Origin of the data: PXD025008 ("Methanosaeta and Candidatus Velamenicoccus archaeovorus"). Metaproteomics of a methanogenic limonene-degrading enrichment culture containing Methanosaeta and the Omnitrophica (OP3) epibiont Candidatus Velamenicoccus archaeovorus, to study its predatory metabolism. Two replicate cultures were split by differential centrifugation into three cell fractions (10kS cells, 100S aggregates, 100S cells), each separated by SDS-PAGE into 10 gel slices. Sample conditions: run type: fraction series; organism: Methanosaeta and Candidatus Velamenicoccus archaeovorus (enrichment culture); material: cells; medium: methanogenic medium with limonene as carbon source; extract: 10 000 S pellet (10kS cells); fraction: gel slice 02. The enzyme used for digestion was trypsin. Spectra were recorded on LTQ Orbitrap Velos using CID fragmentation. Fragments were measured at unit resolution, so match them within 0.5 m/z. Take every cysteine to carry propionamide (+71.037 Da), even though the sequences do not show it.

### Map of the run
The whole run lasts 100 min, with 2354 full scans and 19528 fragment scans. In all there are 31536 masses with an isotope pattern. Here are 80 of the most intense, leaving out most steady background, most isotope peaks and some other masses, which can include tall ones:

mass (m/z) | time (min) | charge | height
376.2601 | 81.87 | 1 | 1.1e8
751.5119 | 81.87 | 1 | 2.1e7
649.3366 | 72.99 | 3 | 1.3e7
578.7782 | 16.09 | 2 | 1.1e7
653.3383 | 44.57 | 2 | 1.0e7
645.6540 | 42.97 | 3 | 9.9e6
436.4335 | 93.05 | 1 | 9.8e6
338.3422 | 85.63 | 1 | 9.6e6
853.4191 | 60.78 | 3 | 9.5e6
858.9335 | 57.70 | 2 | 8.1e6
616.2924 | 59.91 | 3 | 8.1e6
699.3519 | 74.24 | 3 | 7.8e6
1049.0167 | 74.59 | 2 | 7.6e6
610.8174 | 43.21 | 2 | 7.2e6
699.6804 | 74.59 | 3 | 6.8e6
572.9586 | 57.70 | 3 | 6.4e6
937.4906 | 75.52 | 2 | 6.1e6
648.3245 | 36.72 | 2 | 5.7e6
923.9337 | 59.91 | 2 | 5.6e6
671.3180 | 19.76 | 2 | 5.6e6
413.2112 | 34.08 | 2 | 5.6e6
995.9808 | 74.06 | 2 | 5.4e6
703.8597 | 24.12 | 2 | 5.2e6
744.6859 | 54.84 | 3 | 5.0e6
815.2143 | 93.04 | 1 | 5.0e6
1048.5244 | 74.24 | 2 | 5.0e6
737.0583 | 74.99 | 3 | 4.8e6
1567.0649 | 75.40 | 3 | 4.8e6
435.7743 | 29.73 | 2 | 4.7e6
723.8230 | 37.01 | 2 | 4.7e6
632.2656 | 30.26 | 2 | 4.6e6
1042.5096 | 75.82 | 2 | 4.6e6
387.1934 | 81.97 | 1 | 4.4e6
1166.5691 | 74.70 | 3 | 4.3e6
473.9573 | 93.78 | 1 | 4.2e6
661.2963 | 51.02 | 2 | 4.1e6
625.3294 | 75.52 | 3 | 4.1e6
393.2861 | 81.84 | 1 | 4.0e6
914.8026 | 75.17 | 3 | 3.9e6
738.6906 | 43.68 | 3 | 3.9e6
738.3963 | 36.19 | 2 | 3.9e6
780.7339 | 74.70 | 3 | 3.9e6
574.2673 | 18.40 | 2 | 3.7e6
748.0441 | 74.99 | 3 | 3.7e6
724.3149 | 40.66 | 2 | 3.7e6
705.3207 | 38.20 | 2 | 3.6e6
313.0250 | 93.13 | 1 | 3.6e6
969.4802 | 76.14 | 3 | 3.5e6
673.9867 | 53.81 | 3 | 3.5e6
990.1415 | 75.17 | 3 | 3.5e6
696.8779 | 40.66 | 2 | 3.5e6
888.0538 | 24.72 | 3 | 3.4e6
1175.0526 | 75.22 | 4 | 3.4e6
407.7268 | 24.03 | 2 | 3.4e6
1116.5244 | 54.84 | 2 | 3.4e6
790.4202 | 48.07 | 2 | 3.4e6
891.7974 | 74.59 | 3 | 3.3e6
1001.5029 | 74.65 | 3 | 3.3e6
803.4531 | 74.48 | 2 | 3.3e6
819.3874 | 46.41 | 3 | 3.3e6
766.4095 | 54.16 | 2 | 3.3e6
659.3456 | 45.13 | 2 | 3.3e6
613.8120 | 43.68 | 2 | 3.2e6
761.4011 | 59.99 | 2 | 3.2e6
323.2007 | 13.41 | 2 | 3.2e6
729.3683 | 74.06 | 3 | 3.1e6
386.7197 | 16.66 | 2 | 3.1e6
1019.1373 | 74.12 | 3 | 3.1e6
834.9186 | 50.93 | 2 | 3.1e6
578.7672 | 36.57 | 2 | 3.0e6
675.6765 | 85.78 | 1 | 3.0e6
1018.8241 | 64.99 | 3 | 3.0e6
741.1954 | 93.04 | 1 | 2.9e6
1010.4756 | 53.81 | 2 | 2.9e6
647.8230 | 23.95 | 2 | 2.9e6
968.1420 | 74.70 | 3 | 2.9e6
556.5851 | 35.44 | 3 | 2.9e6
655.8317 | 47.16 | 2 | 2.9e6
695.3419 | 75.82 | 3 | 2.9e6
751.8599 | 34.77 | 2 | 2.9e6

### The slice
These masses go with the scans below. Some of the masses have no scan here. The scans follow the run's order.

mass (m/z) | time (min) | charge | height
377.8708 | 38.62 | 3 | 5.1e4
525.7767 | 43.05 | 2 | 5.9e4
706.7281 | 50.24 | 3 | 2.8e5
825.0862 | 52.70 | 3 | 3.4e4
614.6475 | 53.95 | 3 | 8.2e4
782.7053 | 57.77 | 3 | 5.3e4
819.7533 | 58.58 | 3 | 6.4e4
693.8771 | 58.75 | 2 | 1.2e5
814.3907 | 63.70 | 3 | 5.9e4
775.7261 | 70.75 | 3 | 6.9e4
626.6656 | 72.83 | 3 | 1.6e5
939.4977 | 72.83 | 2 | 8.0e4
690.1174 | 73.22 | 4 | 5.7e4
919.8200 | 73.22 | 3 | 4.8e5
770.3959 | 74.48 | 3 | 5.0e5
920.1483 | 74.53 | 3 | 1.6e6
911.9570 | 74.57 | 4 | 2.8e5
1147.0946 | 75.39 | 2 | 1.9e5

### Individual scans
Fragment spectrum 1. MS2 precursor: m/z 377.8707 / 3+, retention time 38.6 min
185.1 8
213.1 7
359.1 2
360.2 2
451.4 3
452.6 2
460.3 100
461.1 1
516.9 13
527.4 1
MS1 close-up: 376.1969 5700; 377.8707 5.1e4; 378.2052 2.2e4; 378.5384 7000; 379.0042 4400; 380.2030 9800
Peptide: VLFETVHMR
Match probability: 90%
Ion assignments:
  460.3 y7²⁺
  516.9 y8²⁺
  213.1 b2
  360.2 b3
  451.4 y7-H2O²⁺
  185.1 a2

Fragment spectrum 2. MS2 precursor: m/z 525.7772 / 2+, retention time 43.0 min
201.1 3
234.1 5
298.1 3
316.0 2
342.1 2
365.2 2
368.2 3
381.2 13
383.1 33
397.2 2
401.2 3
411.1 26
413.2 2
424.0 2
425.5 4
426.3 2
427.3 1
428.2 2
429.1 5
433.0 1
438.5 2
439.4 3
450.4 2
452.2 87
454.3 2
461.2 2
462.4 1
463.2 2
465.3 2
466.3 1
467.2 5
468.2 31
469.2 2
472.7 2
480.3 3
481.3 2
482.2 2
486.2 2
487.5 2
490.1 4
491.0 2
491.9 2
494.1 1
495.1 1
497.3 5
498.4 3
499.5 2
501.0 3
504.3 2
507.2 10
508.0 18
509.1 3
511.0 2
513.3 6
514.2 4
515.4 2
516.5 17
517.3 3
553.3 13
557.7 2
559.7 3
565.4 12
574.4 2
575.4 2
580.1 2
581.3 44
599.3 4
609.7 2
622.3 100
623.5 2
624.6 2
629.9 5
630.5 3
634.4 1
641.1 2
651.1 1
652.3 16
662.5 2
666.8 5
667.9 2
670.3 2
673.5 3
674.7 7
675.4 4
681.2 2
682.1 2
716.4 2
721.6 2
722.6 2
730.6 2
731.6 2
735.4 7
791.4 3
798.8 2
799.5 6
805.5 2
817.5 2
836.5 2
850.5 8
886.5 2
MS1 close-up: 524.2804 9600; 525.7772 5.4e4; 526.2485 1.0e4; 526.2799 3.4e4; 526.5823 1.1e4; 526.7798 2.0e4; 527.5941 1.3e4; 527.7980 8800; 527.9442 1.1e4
Peptide: EADIGIAFSK
Match probability: 99%
Ion assignments:
  234.1 y2
  381.2 y3
  452.2 y4
  565.4 y5
  622.3 y6
  735.4 y7
  368.2 y7²⁺
  850.5 y8
  201.1 b2
  429.1 b4
  486.2 b5
  599.3 b6
  670.3 b7
  298.1 b3-H2O
  411.1 b4-H2O
  468.2 b5-H2O
  581.3 b6-H2O
  652.3 b7-H2O
  401.2 a4
  516.5 precursor-H2O²⁺
  469.2 b5-H2O+i
  623.5 y6+i

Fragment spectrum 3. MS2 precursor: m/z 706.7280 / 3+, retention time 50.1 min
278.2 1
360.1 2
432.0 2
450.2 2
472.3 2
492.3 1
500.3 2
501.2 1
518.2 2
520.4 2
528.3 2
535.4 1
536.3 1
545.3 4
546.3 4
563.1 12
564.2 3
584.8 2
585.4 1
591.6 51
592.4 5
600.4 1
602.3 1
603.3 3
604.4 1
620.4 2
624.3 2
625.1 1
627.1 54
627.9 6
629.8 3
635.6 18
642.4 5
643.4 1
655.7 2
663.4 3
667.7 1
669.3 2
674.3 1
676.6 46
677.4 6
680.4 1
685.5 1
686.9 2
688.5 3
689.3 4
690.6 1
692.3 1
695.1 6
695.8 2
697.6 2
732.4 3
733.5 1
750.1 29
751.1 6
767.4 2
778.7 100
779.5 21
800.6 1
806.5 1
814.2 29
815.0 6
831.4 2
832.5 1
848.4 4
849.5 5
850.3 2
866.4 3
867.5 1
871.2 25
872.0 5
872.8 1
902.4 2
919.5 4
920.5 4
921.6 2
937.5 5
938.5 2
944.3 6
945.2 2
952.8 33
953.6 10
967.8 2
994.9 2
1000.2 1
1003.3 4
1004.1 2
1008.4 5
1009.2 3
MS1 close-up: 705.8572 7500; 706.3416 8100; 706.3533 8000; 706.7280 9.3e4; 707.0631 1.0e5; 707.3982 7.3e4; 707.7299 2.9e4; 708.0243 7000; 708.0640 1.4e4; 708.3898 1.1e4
Peptide: LTYNAGFVAGPNLSIKPTVR
Match probability: 99%
Ion assignments:
  472.3 y4
  591.6 y11²⁺
  627.1 y12²⁺
  676.6 y13²⁺
  750.1 y14²⁺
  778.7 y15²⁺
  814.2 y16²⁺
  871.2 y17²⁺
  952.8 y18²⁺
  635.6 y18³⁺
  767.4 b7
  866.4 b8
  937.5 b9
  545.3 b5-H2O
  848.4 b8-H2O
  849.5 b8-NH3
  919.5 b9-H2O
  920.5 b9-NH3
  563.1 y10²⁺ or b5
  850.3 b8-NH3+i
  867.5 b8+i
  921.6 b9-NH3+i
  938.5 b9+i

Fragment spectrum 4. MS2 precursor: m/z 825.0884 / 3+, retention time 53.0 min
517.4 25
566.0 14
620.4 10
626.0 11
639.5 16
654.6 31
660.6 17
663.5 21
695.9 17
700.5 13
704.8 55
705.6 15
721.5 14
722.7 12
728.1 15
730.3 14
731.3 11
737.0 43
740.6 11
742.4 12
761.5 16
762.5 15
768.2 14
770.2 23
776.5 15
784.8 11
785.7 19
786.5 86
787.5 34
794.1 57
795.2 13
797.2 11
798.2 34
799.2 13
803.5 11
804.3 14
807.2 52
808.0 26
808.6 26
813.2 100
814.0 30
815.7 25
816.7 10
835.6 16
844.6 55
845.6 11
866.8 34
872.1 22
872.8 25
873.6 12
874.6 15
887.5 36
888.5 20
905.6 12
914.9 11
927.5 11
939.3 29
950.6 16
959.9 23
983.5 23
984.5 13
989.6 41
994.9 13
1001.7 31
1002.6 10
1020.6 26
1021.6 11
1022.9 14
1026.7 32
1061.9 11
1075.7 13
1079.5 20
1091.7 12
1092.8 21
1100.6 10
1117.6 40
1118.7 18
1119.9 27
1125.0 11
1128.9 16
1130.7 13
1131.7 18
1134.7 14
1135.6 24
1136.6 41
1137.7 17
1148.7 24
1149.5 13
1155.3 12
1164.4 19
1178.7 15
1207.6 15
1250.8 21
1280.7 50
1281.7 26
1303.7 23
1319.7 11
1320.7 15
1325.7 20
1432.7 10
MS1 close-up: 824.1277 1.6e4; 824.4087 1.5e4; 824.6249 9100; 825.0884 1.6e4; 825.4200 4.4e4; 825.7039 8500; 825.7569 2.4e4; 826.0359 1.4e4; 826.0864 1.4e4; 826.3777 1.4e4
Peptide: LVRPYLYDASM[Oxidation]FNTPSAEIAAK
Match probability: 99%
Ion assignments:
  786.5 y8
  887.5 y9
  1001.7 y10
  1148.7 y11
  866.8 y16²⁺
  742.4 b6
  905.6 b7
  1020.6 b8
  1091.7 b9
  1178.7 b10
  1325.7 b11
  663.5 b11²⁺
  737.0 b12²⁺
  794.1 b13²⁺
  844.6 b14²⁺
  1128.9 b20²⁺
  1164.4 b21²⁺
  654.6 b11-H2O²⁺
  787.5 y8+i
  888.5 y9+i
  1002.6 y10+i
  1021.6 b8+i
  1149.5 y11+i

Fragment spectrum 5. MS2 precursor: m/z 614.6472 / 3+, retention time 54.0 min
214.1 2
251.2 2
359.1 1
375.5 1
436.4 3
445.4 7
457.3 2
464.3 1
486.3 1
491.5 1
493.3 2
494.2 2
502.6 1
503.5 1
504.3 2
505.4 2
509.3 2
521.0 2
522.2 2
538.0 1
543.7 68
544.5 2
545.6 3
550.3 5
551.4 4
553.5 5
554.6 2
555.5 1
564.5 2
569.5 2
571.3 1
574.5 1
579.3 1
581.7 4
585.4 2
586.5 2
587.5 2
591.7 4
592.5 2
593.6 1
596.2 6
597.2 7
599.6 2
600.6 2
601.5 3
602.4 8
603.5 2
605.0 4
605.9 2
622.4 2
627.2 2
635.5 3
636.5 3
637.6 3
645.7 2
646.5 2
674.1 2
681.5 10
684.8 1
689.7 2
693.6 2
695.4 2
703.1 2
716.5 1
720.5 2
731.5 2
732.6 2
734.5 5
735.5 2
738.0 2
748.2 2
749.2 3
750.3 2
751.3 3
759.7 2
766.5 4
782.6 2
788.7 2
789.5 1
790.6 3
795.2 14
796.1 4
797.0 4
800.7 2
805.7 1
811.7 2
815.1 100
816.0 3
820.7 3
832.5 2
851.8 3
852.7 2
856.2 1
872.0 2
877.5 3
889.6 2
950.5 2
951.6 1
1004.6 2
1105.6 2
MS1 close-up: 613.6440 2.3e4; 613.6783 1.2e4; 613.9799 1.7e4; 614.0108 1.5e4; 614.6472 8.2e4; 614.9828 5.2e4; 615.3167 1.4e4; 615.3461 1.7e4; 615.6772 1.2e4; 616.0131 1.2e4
Peptide: VNPGISFSHFDLANPAR
Match probability: 99%
Ion assignments:
  564.5 y10²⁺
  681.5 y12²⁺
  738.0 y13²⁺
  766.5 y14²⁺
  815.1 y15²⁺
  872.0 y16²⁺
  214.1 b2
  601.5 b11²⁺
  550.3 b6-H2O
  543.7 b10²⁺ or y15³⁺

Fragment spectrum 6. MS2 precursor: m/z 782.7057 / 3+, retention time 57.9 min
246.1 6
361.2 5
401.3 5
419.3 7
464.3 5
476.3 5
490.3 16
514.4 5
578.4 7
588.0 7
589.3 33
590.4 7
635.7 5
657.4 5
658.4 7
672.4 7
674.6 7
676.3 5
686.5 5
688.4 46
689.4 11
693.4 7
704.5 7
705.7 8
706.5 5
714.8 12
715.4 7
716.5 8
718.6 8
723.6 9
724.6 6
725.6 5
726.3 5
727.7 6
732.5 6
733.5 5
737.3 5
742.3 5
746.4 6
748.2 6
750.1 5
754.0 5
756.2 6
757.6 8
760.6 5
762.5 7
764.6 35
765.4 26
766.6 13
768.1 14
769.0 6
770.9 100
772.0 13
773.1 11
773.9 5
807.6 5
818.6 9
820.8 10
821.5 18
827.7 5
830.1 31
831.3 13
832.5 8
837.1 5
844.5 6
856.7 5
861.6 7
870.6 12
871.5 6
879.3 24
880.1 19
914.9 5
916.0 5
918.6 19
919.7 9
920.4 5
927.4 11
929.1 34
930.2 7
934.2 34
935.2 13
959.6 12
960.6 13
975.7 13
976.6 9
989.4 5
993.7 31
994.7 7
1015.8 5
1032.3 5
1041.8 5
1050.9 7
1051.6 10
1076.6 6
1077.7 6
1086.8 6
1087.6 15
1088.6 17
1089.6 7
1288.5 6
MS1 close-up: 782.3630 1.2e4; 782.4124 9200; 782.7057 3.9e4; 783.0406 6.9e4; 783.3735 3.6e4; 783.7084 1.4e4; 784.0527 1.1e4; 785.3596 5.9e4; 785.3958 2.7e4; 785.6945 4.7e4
Peptide: EHNQAIAYLDDGTMVVVEDAR
Match probability: 99%
Ion assignments:
  361.2 y3
  490.3 y4
  589.3 y5
  688.4 y6
  918.6 y8
  1076.6 y10
  693.4 b6
  764.6 b7
  927.4 b8
  464.3 b8²⁺
  578.4 b10²⁺
  714.8 b13²⁺
  830.1 b15²⁺
  879.3 b16²⁺
  929.1 b17²⁺
  993.7 b18²⁺
  818.6 y15-H2O²⁺
  746.4 b7-H2O
  870.6 b16-H2O²⁺
  590.4 y5+i
  689.4 y6+i

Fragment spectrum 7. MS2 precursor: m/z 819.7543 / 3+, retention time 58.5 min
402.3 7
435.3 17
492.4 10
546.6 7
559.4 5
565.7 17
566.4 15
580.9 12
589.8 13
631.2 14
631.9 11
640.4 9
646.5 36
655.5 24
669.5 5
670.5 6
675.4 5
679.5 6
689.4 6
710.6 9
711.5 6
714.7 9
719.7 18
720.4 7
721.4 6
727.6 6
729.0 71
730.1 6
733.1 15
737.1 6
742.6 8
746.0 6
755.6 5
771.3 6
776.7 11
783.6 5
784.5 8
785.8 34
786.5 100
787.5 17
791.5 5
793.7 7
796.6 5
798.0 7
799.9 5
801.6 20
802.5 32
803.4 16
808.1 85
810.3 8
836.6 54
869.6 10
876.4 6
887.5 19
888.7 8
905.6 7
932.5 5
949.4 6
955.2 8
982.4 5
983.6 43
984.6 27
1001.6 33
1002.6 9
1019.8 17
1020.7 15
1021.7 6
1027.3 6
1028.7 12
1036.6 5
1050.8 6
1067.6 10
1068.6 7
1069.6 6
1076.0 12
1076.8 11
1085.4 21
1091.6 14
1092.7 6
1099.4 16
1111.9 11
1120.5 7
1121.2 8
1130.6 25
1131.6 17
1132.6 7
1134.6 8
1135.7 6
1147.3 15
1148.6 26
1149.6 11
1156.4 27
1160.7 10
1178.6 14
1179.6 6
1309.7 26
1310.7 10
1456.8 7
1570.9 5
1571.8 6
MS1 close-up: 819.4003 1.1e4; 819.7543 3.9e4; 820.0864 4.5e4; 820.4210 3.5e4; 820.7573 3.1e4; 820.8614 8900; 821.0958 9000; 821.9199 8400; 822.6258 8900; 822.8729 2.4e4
Against scan 4, the neutral mass is about 16.00 Da lighter. The peaks in common include scan 4's b6, b7, b9, b10, y8, y9, y10 and y11. Moved by the same mass, divided by the ion's charge: scan 4's b11 to 1309.7, b11²⁺ to 655.5, b12²⁺ to 729.0, b13²⁺ to 785.8, b14²⁺ to 836.6.
Peptide: LVRPYLYDASMFNTPSAEIAAK
Match probability: 99%
Ion assignments:
  402.3 y4
  689.4 y7
  786.5 y8
  887.5 y9
  1001.6 y10
  1148.6 y11
  640.4 y12²⁺
  742.6 b6
  905.6 b7
  1091.6 b9
  1178.6 b10
  589.8 b10²⁺
  1309.7 b11
  655.5 b11²⁺
  1456.8 b12
  729.0 b12²⁺
  1570.9 b13
  785.8 b13²⁺
  836.6 b14²⁺
  1028.7 b18²⁺
  1085.4 b19²⁺
  1156.4 b21²⁺
  869.6 y9-H2O
  983.6 y10-H2O
  1130.6 y11-H2O
  1160.7 b10-H2O
  646.5 b11-H2O²⁺
  1076.0 b19-H2O²⁺
  1147.3 b21-H2O²⁺
  787.5 y8+i
  888.7 y9+i
  1092.7 b9+i
  1131.6 y11-H2O+i
  1149.6 y11+i
  1179.6 b10+i
  1310.7 b11+i
  1571.8 b13+i

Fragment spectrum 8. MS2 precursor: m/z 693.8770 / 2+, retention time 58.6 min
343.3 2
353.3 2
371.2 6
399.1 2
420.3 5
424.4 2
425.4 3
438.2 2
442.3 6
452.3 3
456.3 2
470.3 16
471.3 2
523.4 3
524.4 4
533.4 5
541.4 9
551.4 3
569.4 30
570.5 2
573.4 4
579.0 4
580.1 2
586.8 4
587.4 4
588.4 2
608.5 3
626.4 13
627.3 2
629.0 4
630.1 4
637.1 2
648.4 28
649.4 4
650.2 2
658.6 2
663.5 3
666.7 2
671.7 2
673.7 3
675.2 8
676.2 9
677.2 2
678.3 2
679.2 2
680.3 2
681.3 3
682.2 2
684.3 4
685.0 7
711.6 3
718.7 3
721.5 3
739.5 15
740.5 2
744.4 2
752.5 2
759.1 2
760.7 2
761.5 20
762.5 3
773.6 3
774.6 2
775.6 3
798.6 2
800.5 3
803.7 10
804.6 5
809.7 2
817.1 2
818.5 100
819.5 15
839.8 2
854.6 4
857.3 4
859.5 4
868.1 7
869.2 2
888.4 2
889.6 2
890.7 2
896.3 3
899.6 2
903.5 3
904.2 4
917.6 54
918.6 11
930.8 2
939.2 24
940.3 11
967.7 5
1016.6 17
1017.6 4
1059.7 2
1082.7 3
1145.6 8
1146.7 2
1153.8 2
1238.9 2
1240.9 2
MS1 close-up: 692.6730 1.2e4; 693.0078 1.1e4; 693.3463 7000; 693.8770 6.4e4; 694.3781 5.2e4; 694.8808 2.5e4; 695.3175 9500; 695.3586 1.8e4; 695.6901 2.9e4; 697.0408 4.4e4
Peptide: AGIEVVGIDLDASK
Match probability: 99%
Ion assignments:
  420.3 y4
  533.4 y5
  648.4 y6
  761.5 y7
  818.5 y8
  917.6 y9
  1016.6 y10
  1145.6 y11
  371.2 b4
  470.3 b5
  569.4 b6
  626.4 b7
  739.5 b8
  854.6 b9
  967.7 b10
  1082.7 b11
  1153.8 b12
  800.5 y8-H2O
  353.3 b4-H2O
  452.3 b5-H2O
  551.4 b6-H2O
  721.5 b8-H2O
  442.3 a5
  541.4 a6
  471.3 b5+i
  570.5 b6+i
  627.3 b7+i
  649.4 y6+i
  740.5 b8+i
  762.5 y7+i
  819.5 y8+i
  918.6 y9+i
  1017.6 y10+i
  1146.7 y11+i

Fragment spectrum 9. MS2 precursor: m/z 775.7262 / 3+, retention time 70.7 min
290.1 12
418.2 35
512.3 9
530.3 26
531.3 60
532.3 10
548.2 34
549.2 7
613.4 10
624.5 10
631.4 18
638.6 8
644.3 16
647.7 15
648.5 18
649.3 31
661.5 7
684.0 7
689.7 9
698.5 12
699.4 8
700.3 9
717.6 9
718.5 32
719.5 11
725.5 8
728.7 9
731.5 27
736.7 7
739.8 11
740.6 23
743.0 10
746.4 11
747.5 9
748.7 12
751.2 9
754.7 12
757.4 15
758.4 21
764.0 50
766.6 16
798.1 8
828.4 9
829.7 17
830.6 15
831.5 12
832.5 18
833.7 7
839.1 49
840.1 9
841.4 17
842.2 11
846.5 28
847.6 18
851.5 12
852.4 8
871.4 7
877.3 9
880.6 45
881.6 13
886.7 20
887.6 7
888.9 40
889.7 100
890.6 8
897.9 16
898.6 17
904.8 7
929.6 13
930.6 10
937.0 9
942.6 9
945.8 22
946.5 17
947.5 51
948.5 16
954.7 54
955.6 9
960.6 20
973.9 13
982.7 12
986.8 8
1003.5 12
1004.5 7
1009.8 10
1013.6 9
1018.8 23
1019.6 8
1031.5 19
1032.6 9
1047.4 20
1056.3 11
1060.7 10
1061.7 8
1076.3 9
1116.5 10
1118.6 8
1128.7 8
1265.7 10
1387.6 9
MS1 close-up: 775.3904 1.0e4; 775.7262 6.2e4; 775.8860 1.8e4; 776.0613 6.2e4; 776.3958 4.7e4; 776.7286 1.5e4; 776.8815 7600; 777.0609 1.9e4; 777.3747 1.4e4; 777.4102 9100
Peptide: LTM[Oxidation]SVTPTLASM[Oxidation]LTDSLLQDR
Match probability: 99%
Ion assignments:
  290.1 y2
  418.2 y3
  531.3 y4
  644.3 y5
  846.5 y7
  947.5 y8
  1060.7 y9
  739.8 y13²⁺
  839.1 y15²⁺
  889.7 y16²⁺
  982.7 y18²⁺
  1056.3 y19²⁺
  548.2 b5
  649.3 b6
  746.4 b7
  960.6 b9
  1031.5 b10
  1118.6 b11
  1265.7 b12
  740.6 b14²⁺
  798.1 b15²⁺
  841.4 b16²⁺
  897.9 b17²⁺
  954.7 b18²⁺
  1018.8 b19²⁺
  1076.3 b20²⁺
  828.4 y7-H2O
  880.6 y16-H2O²⁺
  530.3 b5-H2O
  631.4 b6-H2O
  1013.6 b10-H2O
  832.5 b16-H2O²⁺
  532.3 y4+i
  549.2 b5+i
  847.6 y7+i
  948.5 y8+i
  1032.6 b10+i
  1061.7 y9+i

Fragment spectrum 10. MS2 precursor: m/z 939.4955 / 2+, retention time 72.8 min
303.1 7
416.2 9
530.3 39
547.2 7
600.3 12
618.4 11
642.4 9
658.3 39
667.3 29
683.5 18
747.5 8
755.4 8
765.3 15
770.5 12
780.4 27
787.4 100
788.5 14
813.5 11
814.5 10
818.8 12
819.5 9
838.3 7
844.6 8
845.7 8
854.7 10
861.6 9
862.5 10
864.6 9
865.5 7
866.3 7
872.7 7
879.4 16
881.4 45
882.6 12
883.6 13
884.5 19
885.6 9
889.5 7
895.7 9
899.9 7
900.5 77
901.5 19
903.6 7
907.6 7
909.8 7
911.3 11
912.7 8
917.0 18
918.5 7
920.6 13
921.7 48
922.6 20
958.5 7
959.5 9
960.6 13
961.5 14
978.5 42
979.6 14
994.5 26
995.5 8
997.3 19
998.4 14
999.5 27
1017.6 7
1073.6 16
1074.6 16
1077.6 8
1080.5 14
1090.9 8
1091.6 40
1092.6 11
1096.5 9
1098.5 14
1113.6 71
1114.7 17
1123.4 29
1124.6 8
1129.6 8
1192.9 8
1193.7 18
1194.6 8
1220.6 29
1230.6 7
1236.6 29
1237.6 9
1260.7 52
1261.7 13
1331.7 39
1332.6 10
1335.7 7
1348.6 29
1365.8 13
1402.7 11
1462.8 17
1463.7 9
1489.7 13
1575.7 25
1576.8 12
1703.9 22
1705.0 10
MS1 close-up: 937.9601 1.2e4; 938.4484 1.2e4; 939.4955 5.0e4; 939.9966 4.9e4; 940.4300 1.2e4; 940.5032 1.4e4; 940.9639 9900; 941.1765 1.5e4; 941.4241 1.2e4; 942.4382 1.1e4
Peptide: VAAFSAAFNVIEQNIQR
Match probability: 99%
Ion assignments:
  303.1 y2
  416.2 y3
  530.3 y4
  658.3 y5
  787.4 y6
  900.5 y7
  999.5 y8
  1113.6 y9
  1260.7 y10
  1331.7 y11
  1402.7 y12
  1489.7 y13
  854.7 y15²⁺
  547.2 b6
  618.4 b7
  765.3 b8
  879.4 b9
  978.5 b10
  1091.6 b11
  1220.6 b12
  1348.6 b13
  1462.8 b14
  1575.7 b15
  1703.9 b16
  1096.5 y9-NH3
  600.3 b7-H2O
  747.5 b8-H2O
  862.5 b9-NH3
  961.5 b10-NH3
  1073.6 b11-H2O
  788.5 y6+i
  901.5 y7+i
  979.6 b10+i
  1092.6 b11+i
  1114.7 y9+i
  1261.7 y10+i
  1332.6 y11+i
  1463.7 b14+i
  1576.8 b15+i
  1705.0 b16+i

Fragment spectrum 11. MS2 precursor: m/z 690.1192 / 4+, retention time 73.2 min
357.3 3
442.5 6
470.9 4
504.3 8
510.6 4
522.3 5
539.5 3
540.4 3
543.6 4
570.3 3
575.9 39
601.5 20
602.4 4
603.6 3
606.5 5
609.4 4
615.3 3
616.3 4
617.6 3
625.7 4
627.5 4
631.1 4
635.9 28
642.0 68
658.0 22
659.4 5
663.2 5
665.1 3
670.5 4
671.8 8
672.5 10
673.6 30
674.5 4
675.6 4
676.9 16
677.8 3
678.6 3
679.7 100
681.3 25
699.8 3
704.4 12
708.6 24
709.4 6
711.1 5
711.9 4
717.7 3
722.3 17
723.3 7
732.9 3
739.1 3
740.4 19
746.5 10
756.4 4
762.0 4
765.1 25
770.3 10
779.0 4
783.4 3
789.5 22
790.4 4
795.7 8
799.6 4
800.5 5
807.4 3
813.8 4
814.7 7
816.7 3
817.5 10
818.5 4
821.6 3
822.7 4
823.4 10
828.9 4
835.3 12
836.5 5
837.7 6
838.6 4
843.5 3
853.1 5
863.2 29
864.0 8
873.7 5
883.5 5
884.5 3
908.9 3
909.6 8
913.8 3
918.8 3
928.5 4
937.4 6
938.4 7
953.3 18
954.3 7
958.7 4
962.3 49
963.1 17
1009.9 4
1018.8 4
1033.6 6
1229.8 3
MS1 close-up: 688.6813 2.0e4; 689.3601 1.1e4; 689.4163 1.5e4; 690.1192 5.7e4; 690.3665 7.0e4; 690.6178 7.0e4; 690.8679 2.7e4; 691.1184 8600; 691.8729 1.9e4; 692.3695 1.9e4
Peptide: SDATFSILPTPVITIDKPNGSEIWR
Match probability: 99%
Ion assignments:
  601.5 y10²⁺
  658.0 y11²⁺
  708.6 y12²⁺
  765.1 y13²⁺
  863.2 y15²⁺
  575.9 y15³⁺
  962.3 y17²⁺
  642.0 y17³⁺
  679.7 y18³⁺
  746.5 y20³⁺
  522.3 b5
  722.3 b7
  835.3 b8
  1033.6 b10
  1229.8 b12
  704.4 b7-H2O
  817.5 b8-H2O
  504.3 b5-H2O or y13-H2O³⁺
  723.3 b7+i
  818.5 b8-H2O+i

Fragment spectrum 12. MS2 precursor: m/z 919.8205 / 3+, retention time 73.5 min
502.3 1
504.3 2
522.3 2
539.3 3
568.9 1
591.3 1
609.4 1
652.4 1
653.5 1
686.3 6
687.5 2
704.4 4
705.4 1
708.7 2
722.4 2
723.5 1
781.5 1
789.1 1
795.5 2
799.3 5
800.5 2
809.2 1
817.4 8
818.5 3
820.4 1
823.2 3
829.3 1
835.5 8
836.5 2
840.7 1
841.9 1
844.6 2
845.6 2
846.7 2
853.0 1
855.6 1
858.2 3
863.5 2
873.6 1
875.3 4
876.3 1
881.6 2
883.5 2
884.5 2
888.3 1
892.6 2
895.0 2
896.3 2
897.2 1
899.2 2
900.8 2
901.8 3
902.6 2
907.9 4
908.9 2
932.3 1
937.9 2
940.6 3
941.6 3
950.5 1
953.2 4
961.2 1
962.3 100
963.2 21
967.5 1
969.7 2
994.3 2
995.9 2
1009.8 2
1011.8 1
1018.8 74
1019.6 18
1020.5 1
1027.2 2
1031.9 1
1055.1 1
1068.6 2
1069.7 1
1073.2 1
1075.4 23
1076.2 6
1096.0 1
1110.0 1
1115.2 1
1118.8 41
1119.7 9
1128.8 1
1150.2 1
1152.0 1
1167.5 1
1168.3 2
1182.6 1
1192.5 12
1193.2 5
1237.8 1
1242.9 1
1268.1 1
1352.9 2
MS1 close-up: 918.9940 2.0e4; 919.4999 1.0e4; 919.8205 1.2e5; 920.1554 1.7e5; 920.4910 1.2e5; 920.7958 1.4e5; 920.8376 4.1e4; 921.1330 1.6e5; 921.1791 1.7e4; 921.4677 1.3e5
The same neutral mass as scan 11, at another charge and at about the same time. Recurring here: that scan's b8, y12²⁺ and y17²⁺.
Peptide: SDATFSILPTPVITIDKPNGSEIWR
Match probability: 90%
Ion assignments:
  708.7 y12²⁺
  962.3 y17²⁺
  1018.8 y18²⁺
  1075.4 y19²⁺
  1118.8 y20²⁺
  1192.5 y21²⁺
  835.5 b8
  1068.6 y9-H2O
  704.4 b7-H2O
  817.4 b8-H2O
  705.4 b7-H2O+i
  818.5 b8-H2O+i
  1069.7 y9-H2O+i

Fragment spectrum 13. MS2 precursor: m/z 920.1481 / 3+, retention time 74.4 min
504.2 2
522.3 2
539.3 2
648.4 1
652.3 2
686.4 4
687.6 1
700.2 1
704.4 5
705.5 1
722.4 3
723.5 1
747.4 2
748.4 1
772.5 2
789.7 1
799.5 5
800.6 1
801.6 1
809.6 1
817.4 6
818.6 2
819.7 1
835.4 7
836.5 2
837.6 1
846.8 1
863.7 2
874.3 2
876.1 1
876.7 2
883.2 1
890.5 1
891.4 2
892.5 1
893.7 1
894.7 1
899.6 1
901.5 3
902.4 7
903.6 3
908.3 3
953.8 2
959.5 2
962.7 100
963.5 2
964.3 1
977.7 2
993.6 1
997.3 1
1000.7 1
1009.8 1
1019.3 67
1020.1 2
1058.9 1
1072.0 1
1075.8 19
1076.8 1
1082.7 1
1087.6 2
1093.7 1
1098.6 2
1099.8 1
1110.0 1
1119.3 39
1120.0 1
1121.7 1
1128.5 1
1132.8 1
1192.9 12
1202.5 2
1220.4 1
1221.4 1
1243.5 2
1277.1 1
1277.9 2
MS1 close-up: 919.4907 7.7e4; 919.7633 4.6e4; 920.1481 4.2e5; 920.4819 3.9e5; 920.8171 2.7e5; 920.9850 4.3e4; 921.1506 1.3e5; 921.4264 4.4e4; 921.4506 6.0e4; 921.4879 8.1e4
Against scan 11, this peptide measures about 0.97 Da heavier. Recurring here: scan 11's b7, b8 and y17²⁺.
Peptide: SDATFSILPTPVITIDKPN[Deamidated]GSEIWR
Match probability: 80%
Other contenders: none of these (confidence 20%)
Ion assignments:
  959.5 y8
  962.7 y17²⁺
  1019.3 y18²⁺
  1075.8 y19²⁺
  1119.3 y20²⁺
  1192.9 y21²⁺
  1243.5 y22²⁺
  722.4 b7
  835.4 b8
  704.4 b7-H2O
  817.4 b8-H2O
  705.5 b7-H2O+i
  723.5 b7+i

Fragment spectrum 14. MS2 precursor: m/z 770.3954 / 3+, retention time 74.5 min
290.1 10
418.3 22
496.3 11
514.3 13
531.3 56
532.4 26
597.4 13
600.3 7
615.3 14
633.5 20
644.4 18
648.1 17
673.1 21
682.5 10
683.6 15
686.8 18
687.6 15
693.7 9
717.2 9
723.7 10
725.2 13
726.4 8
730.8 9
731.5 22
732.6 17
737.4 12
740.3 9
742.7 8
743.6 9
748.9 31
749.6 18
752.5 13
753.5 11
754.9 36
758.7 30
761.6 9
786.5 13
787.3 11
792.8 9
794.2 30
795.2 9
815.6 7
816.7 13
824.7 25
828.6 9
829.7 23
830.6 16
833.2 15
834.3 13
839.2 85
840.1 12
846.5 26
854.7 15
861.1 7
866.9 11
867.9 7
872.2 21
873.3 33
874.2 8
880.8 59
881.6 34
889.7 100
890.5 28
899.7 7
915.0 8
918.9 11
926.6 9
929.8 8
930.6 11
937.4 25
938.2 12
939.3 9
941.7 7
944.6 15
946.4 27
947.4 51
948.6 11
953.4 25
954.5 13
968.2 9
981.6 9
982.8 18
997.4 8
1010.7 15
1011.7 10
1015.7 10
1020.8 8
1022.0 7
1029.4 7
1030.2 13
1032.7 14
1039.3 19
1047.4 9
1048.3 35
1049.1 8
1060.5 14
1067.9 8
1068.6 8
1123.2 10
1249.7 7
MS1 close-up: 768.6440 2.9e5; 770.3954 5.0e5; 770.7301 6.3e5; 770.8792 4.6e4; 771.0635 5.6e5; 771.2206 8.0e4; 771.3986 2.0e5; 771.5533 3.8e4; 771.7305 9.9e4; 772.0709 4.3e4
Relative to scan 9, this peptide measures about 15.99 Da lighter. Recurring here: that scan's y4, y5, y7, y8, y9, y15²⁺, y16²⁺ and y18²⁺. Shifted by that mass, divided by the ion's charge: scan 9's b6 to 633.5, b9 to 944.6, b10 to 1015.7, b12 to 1249.7, b19²⁺ to 1010.7.
Peptide: LTMSVTPTLASM[Oxidation]LTDSLLQDR
Match probability: 99%
Ion assignments:
  290.1 y2
  418.3 y3
  531.3 y4
  644.4 y5
  731.5 y6
  846.5 y7
  947.4 y8
  1060.5 y9
  648.1 y11²⁺
  683.6 y12²⁺
  839.2 y15²⁺
  889.7 y16²⁺
  982.8 y18²⁺
  1048.3 y19²⁺
  633.5 b6
  944.6 b9
  1015.7 b10
  1249.7 b12
  1010.7 b19²⁺
  926.6 b9-H2O
  514.3 b5-H2O or y4-NH3
  948.6 y8+i

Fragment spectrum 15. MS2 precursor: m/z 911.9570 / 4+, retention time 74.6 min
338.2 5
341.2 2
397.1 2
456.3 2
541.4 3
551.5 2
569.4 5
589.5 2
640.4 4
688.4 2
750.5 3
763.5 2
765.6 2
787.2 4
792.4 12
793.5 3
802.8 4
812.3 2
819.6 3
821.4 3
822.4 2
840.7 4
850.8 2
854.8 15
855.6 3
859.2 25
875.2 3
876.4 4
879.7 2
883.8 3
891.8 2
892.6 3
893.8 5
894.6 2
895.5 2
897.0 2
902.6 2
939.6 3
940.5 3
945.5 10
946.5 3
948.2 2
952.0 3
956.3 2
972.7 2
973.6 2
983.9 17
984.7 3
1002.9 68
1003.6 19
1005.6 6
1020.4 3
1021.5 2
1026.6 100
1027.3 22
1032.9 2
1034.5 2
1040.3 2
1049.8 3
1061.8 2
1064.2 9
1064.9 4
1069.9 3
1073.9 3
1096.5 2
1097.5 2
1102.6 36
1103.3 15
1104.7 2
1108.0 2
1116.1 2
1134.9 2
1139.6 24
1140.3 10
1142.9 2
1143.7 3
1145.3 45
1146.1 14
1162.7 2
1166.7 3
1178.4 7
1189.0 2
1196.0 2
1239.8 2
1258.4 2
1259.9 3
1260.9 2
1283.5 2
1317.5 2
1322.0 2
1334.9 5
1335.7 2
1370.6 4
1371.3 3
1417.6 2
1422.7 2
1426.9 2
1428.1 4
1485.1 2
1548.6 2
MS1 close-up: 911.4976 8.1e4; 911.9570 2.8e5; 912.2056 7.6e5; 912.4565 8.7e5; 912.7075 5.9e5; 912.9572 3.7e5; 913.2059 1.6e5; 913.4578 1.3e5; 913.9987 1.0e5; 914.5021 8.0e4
Peptide: IVQDIAGDSIDEGFLKELEYKDNIFPEIDYR
Match probability: 90%
Ion assignments:
  338.2 y2
  792.4 y6
  939.6 y7
  1259.9 y20²⁺
  945.5 y23³⁺
  983.9 y24³⁺
  1002.9 y25³⁺
  1026.6 y26³⁺
  1064.2 y27³⁺
  1102.6 y28³⁺
  1145.3 y29³⁺
  456.3 b4
  569.4 b5
  640.4 b6
  1103.3 b29³⁺
  859.2 b23-H2O³⁺
  793.5 y6+i
  940.5 y7+i

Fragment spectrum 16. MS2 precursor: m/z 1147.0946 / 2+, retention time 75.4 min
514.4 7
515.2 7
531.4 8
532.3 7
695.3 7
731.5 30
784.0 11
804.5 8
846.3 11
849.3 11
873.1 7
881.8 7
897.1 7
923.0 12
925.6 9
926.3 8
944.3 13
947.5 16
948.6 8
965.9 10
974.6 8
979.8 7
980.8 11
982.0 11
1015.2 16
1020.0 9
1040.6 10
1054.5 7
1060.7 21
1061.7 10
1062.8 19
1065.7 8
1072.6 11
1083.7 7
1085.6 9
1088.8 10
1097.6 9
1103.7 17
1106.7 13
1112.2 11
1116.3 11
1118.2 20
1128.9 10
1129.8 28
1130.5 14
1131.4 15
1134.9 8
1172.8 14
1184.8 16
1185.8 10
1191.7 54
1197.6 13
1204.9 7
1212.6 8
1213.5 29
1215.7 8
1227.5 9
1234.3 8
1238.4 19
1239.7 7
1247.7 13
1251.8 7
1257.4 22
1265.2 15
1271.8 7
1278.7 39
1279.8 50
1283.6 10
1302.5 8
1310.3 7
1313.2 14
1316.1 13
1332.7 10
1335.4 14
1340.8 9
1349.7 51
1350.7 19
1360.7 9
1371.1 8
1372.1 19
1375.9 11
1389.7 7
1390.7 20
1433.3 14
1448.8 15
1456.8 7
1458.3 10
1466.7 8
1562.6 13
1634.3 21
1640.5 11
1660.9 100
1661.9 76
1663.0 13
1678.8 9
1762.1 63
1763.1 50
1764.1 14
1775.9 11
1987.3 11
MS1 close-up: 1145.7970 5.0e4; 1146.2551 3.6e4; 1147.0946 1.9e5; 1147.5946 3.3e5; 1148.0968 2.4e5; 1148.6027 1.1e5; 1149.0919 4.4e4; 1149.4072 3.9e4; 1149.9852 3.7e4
Relative to scan 14, this peptide measures about 15.99 Da lighter. The peaks in common include that scan's y4, y6, y8 and y9. Shifted by that mass, divided by the ion's charge: that scan's y16²⁺ to 881.8, y18²⁺ to 974.6.
Peptide: LTMSVTPTLASMLTDSLLQDR
Match probability: 99%
Ion assignments:
  531.4 y4
  731.5 y6
  947.5 y8
  1060.7 y9
  1191.7 y10
  1278.7 y11
  1349.7 y12
  1660.9 y15
  1762.1 y16
  881.8 y16²⁺
  974.6 y18²⁺
  532.3 b5
  1215.7 b12-H2O
  948.6 y8+i
  1061.7 y9+i
  1350.7 y12+i
  1661.9 y15+i

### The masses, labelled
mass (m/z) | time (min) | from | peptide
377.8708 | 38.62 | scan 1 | VLFETVHMR
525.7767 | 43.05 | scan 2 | EADIGIAFSK
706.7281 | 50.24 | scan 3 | LTYNAGFVAGPNLSIKPTVR
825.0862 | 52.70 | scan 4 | LVRPYLYDASM[Oxidation]FNTPSAEIAAK
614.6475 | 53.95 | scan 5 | VNPGISFSHFDLANPAR
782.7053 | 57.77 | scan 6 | EHNQAIAYLDDGTMVVVEDAR
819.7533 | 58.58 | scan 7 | LVRPYLYDASMFNTPSAEIAAK
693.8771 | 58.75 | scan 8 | AGIEVVGIDLDASK
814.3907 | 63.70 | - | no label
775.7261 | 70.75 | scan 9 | LTM[Oxidation]SVTPTLASM[Oxidation]LTDSLLQDR
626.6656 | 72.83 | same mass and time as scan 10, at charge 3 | VAAFSAAFNVIEQNIQR
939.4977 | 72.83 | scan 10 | VAAFSAAFNVIEQNIQR
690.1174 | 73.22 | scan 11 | SDATFSILPTPVITIDKPNGSEIWR
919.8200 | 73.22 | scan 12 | SDATFSILPTPVITIDKPNGSEIWR
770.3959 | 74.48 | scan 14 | LTMSVTPTLASM[Oxidation]LTDSLLQDR
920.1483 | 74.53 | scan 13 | SDATFSILPTPVITIDKPN[Deamidated]GSEIWR (uncertain)
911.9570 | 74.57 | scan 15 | IVQDIAGDSIDEGFLKELEYKDNIFPEIDYR
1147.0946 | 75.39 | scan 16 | LTMSVTPTLASMLTDSLLQDR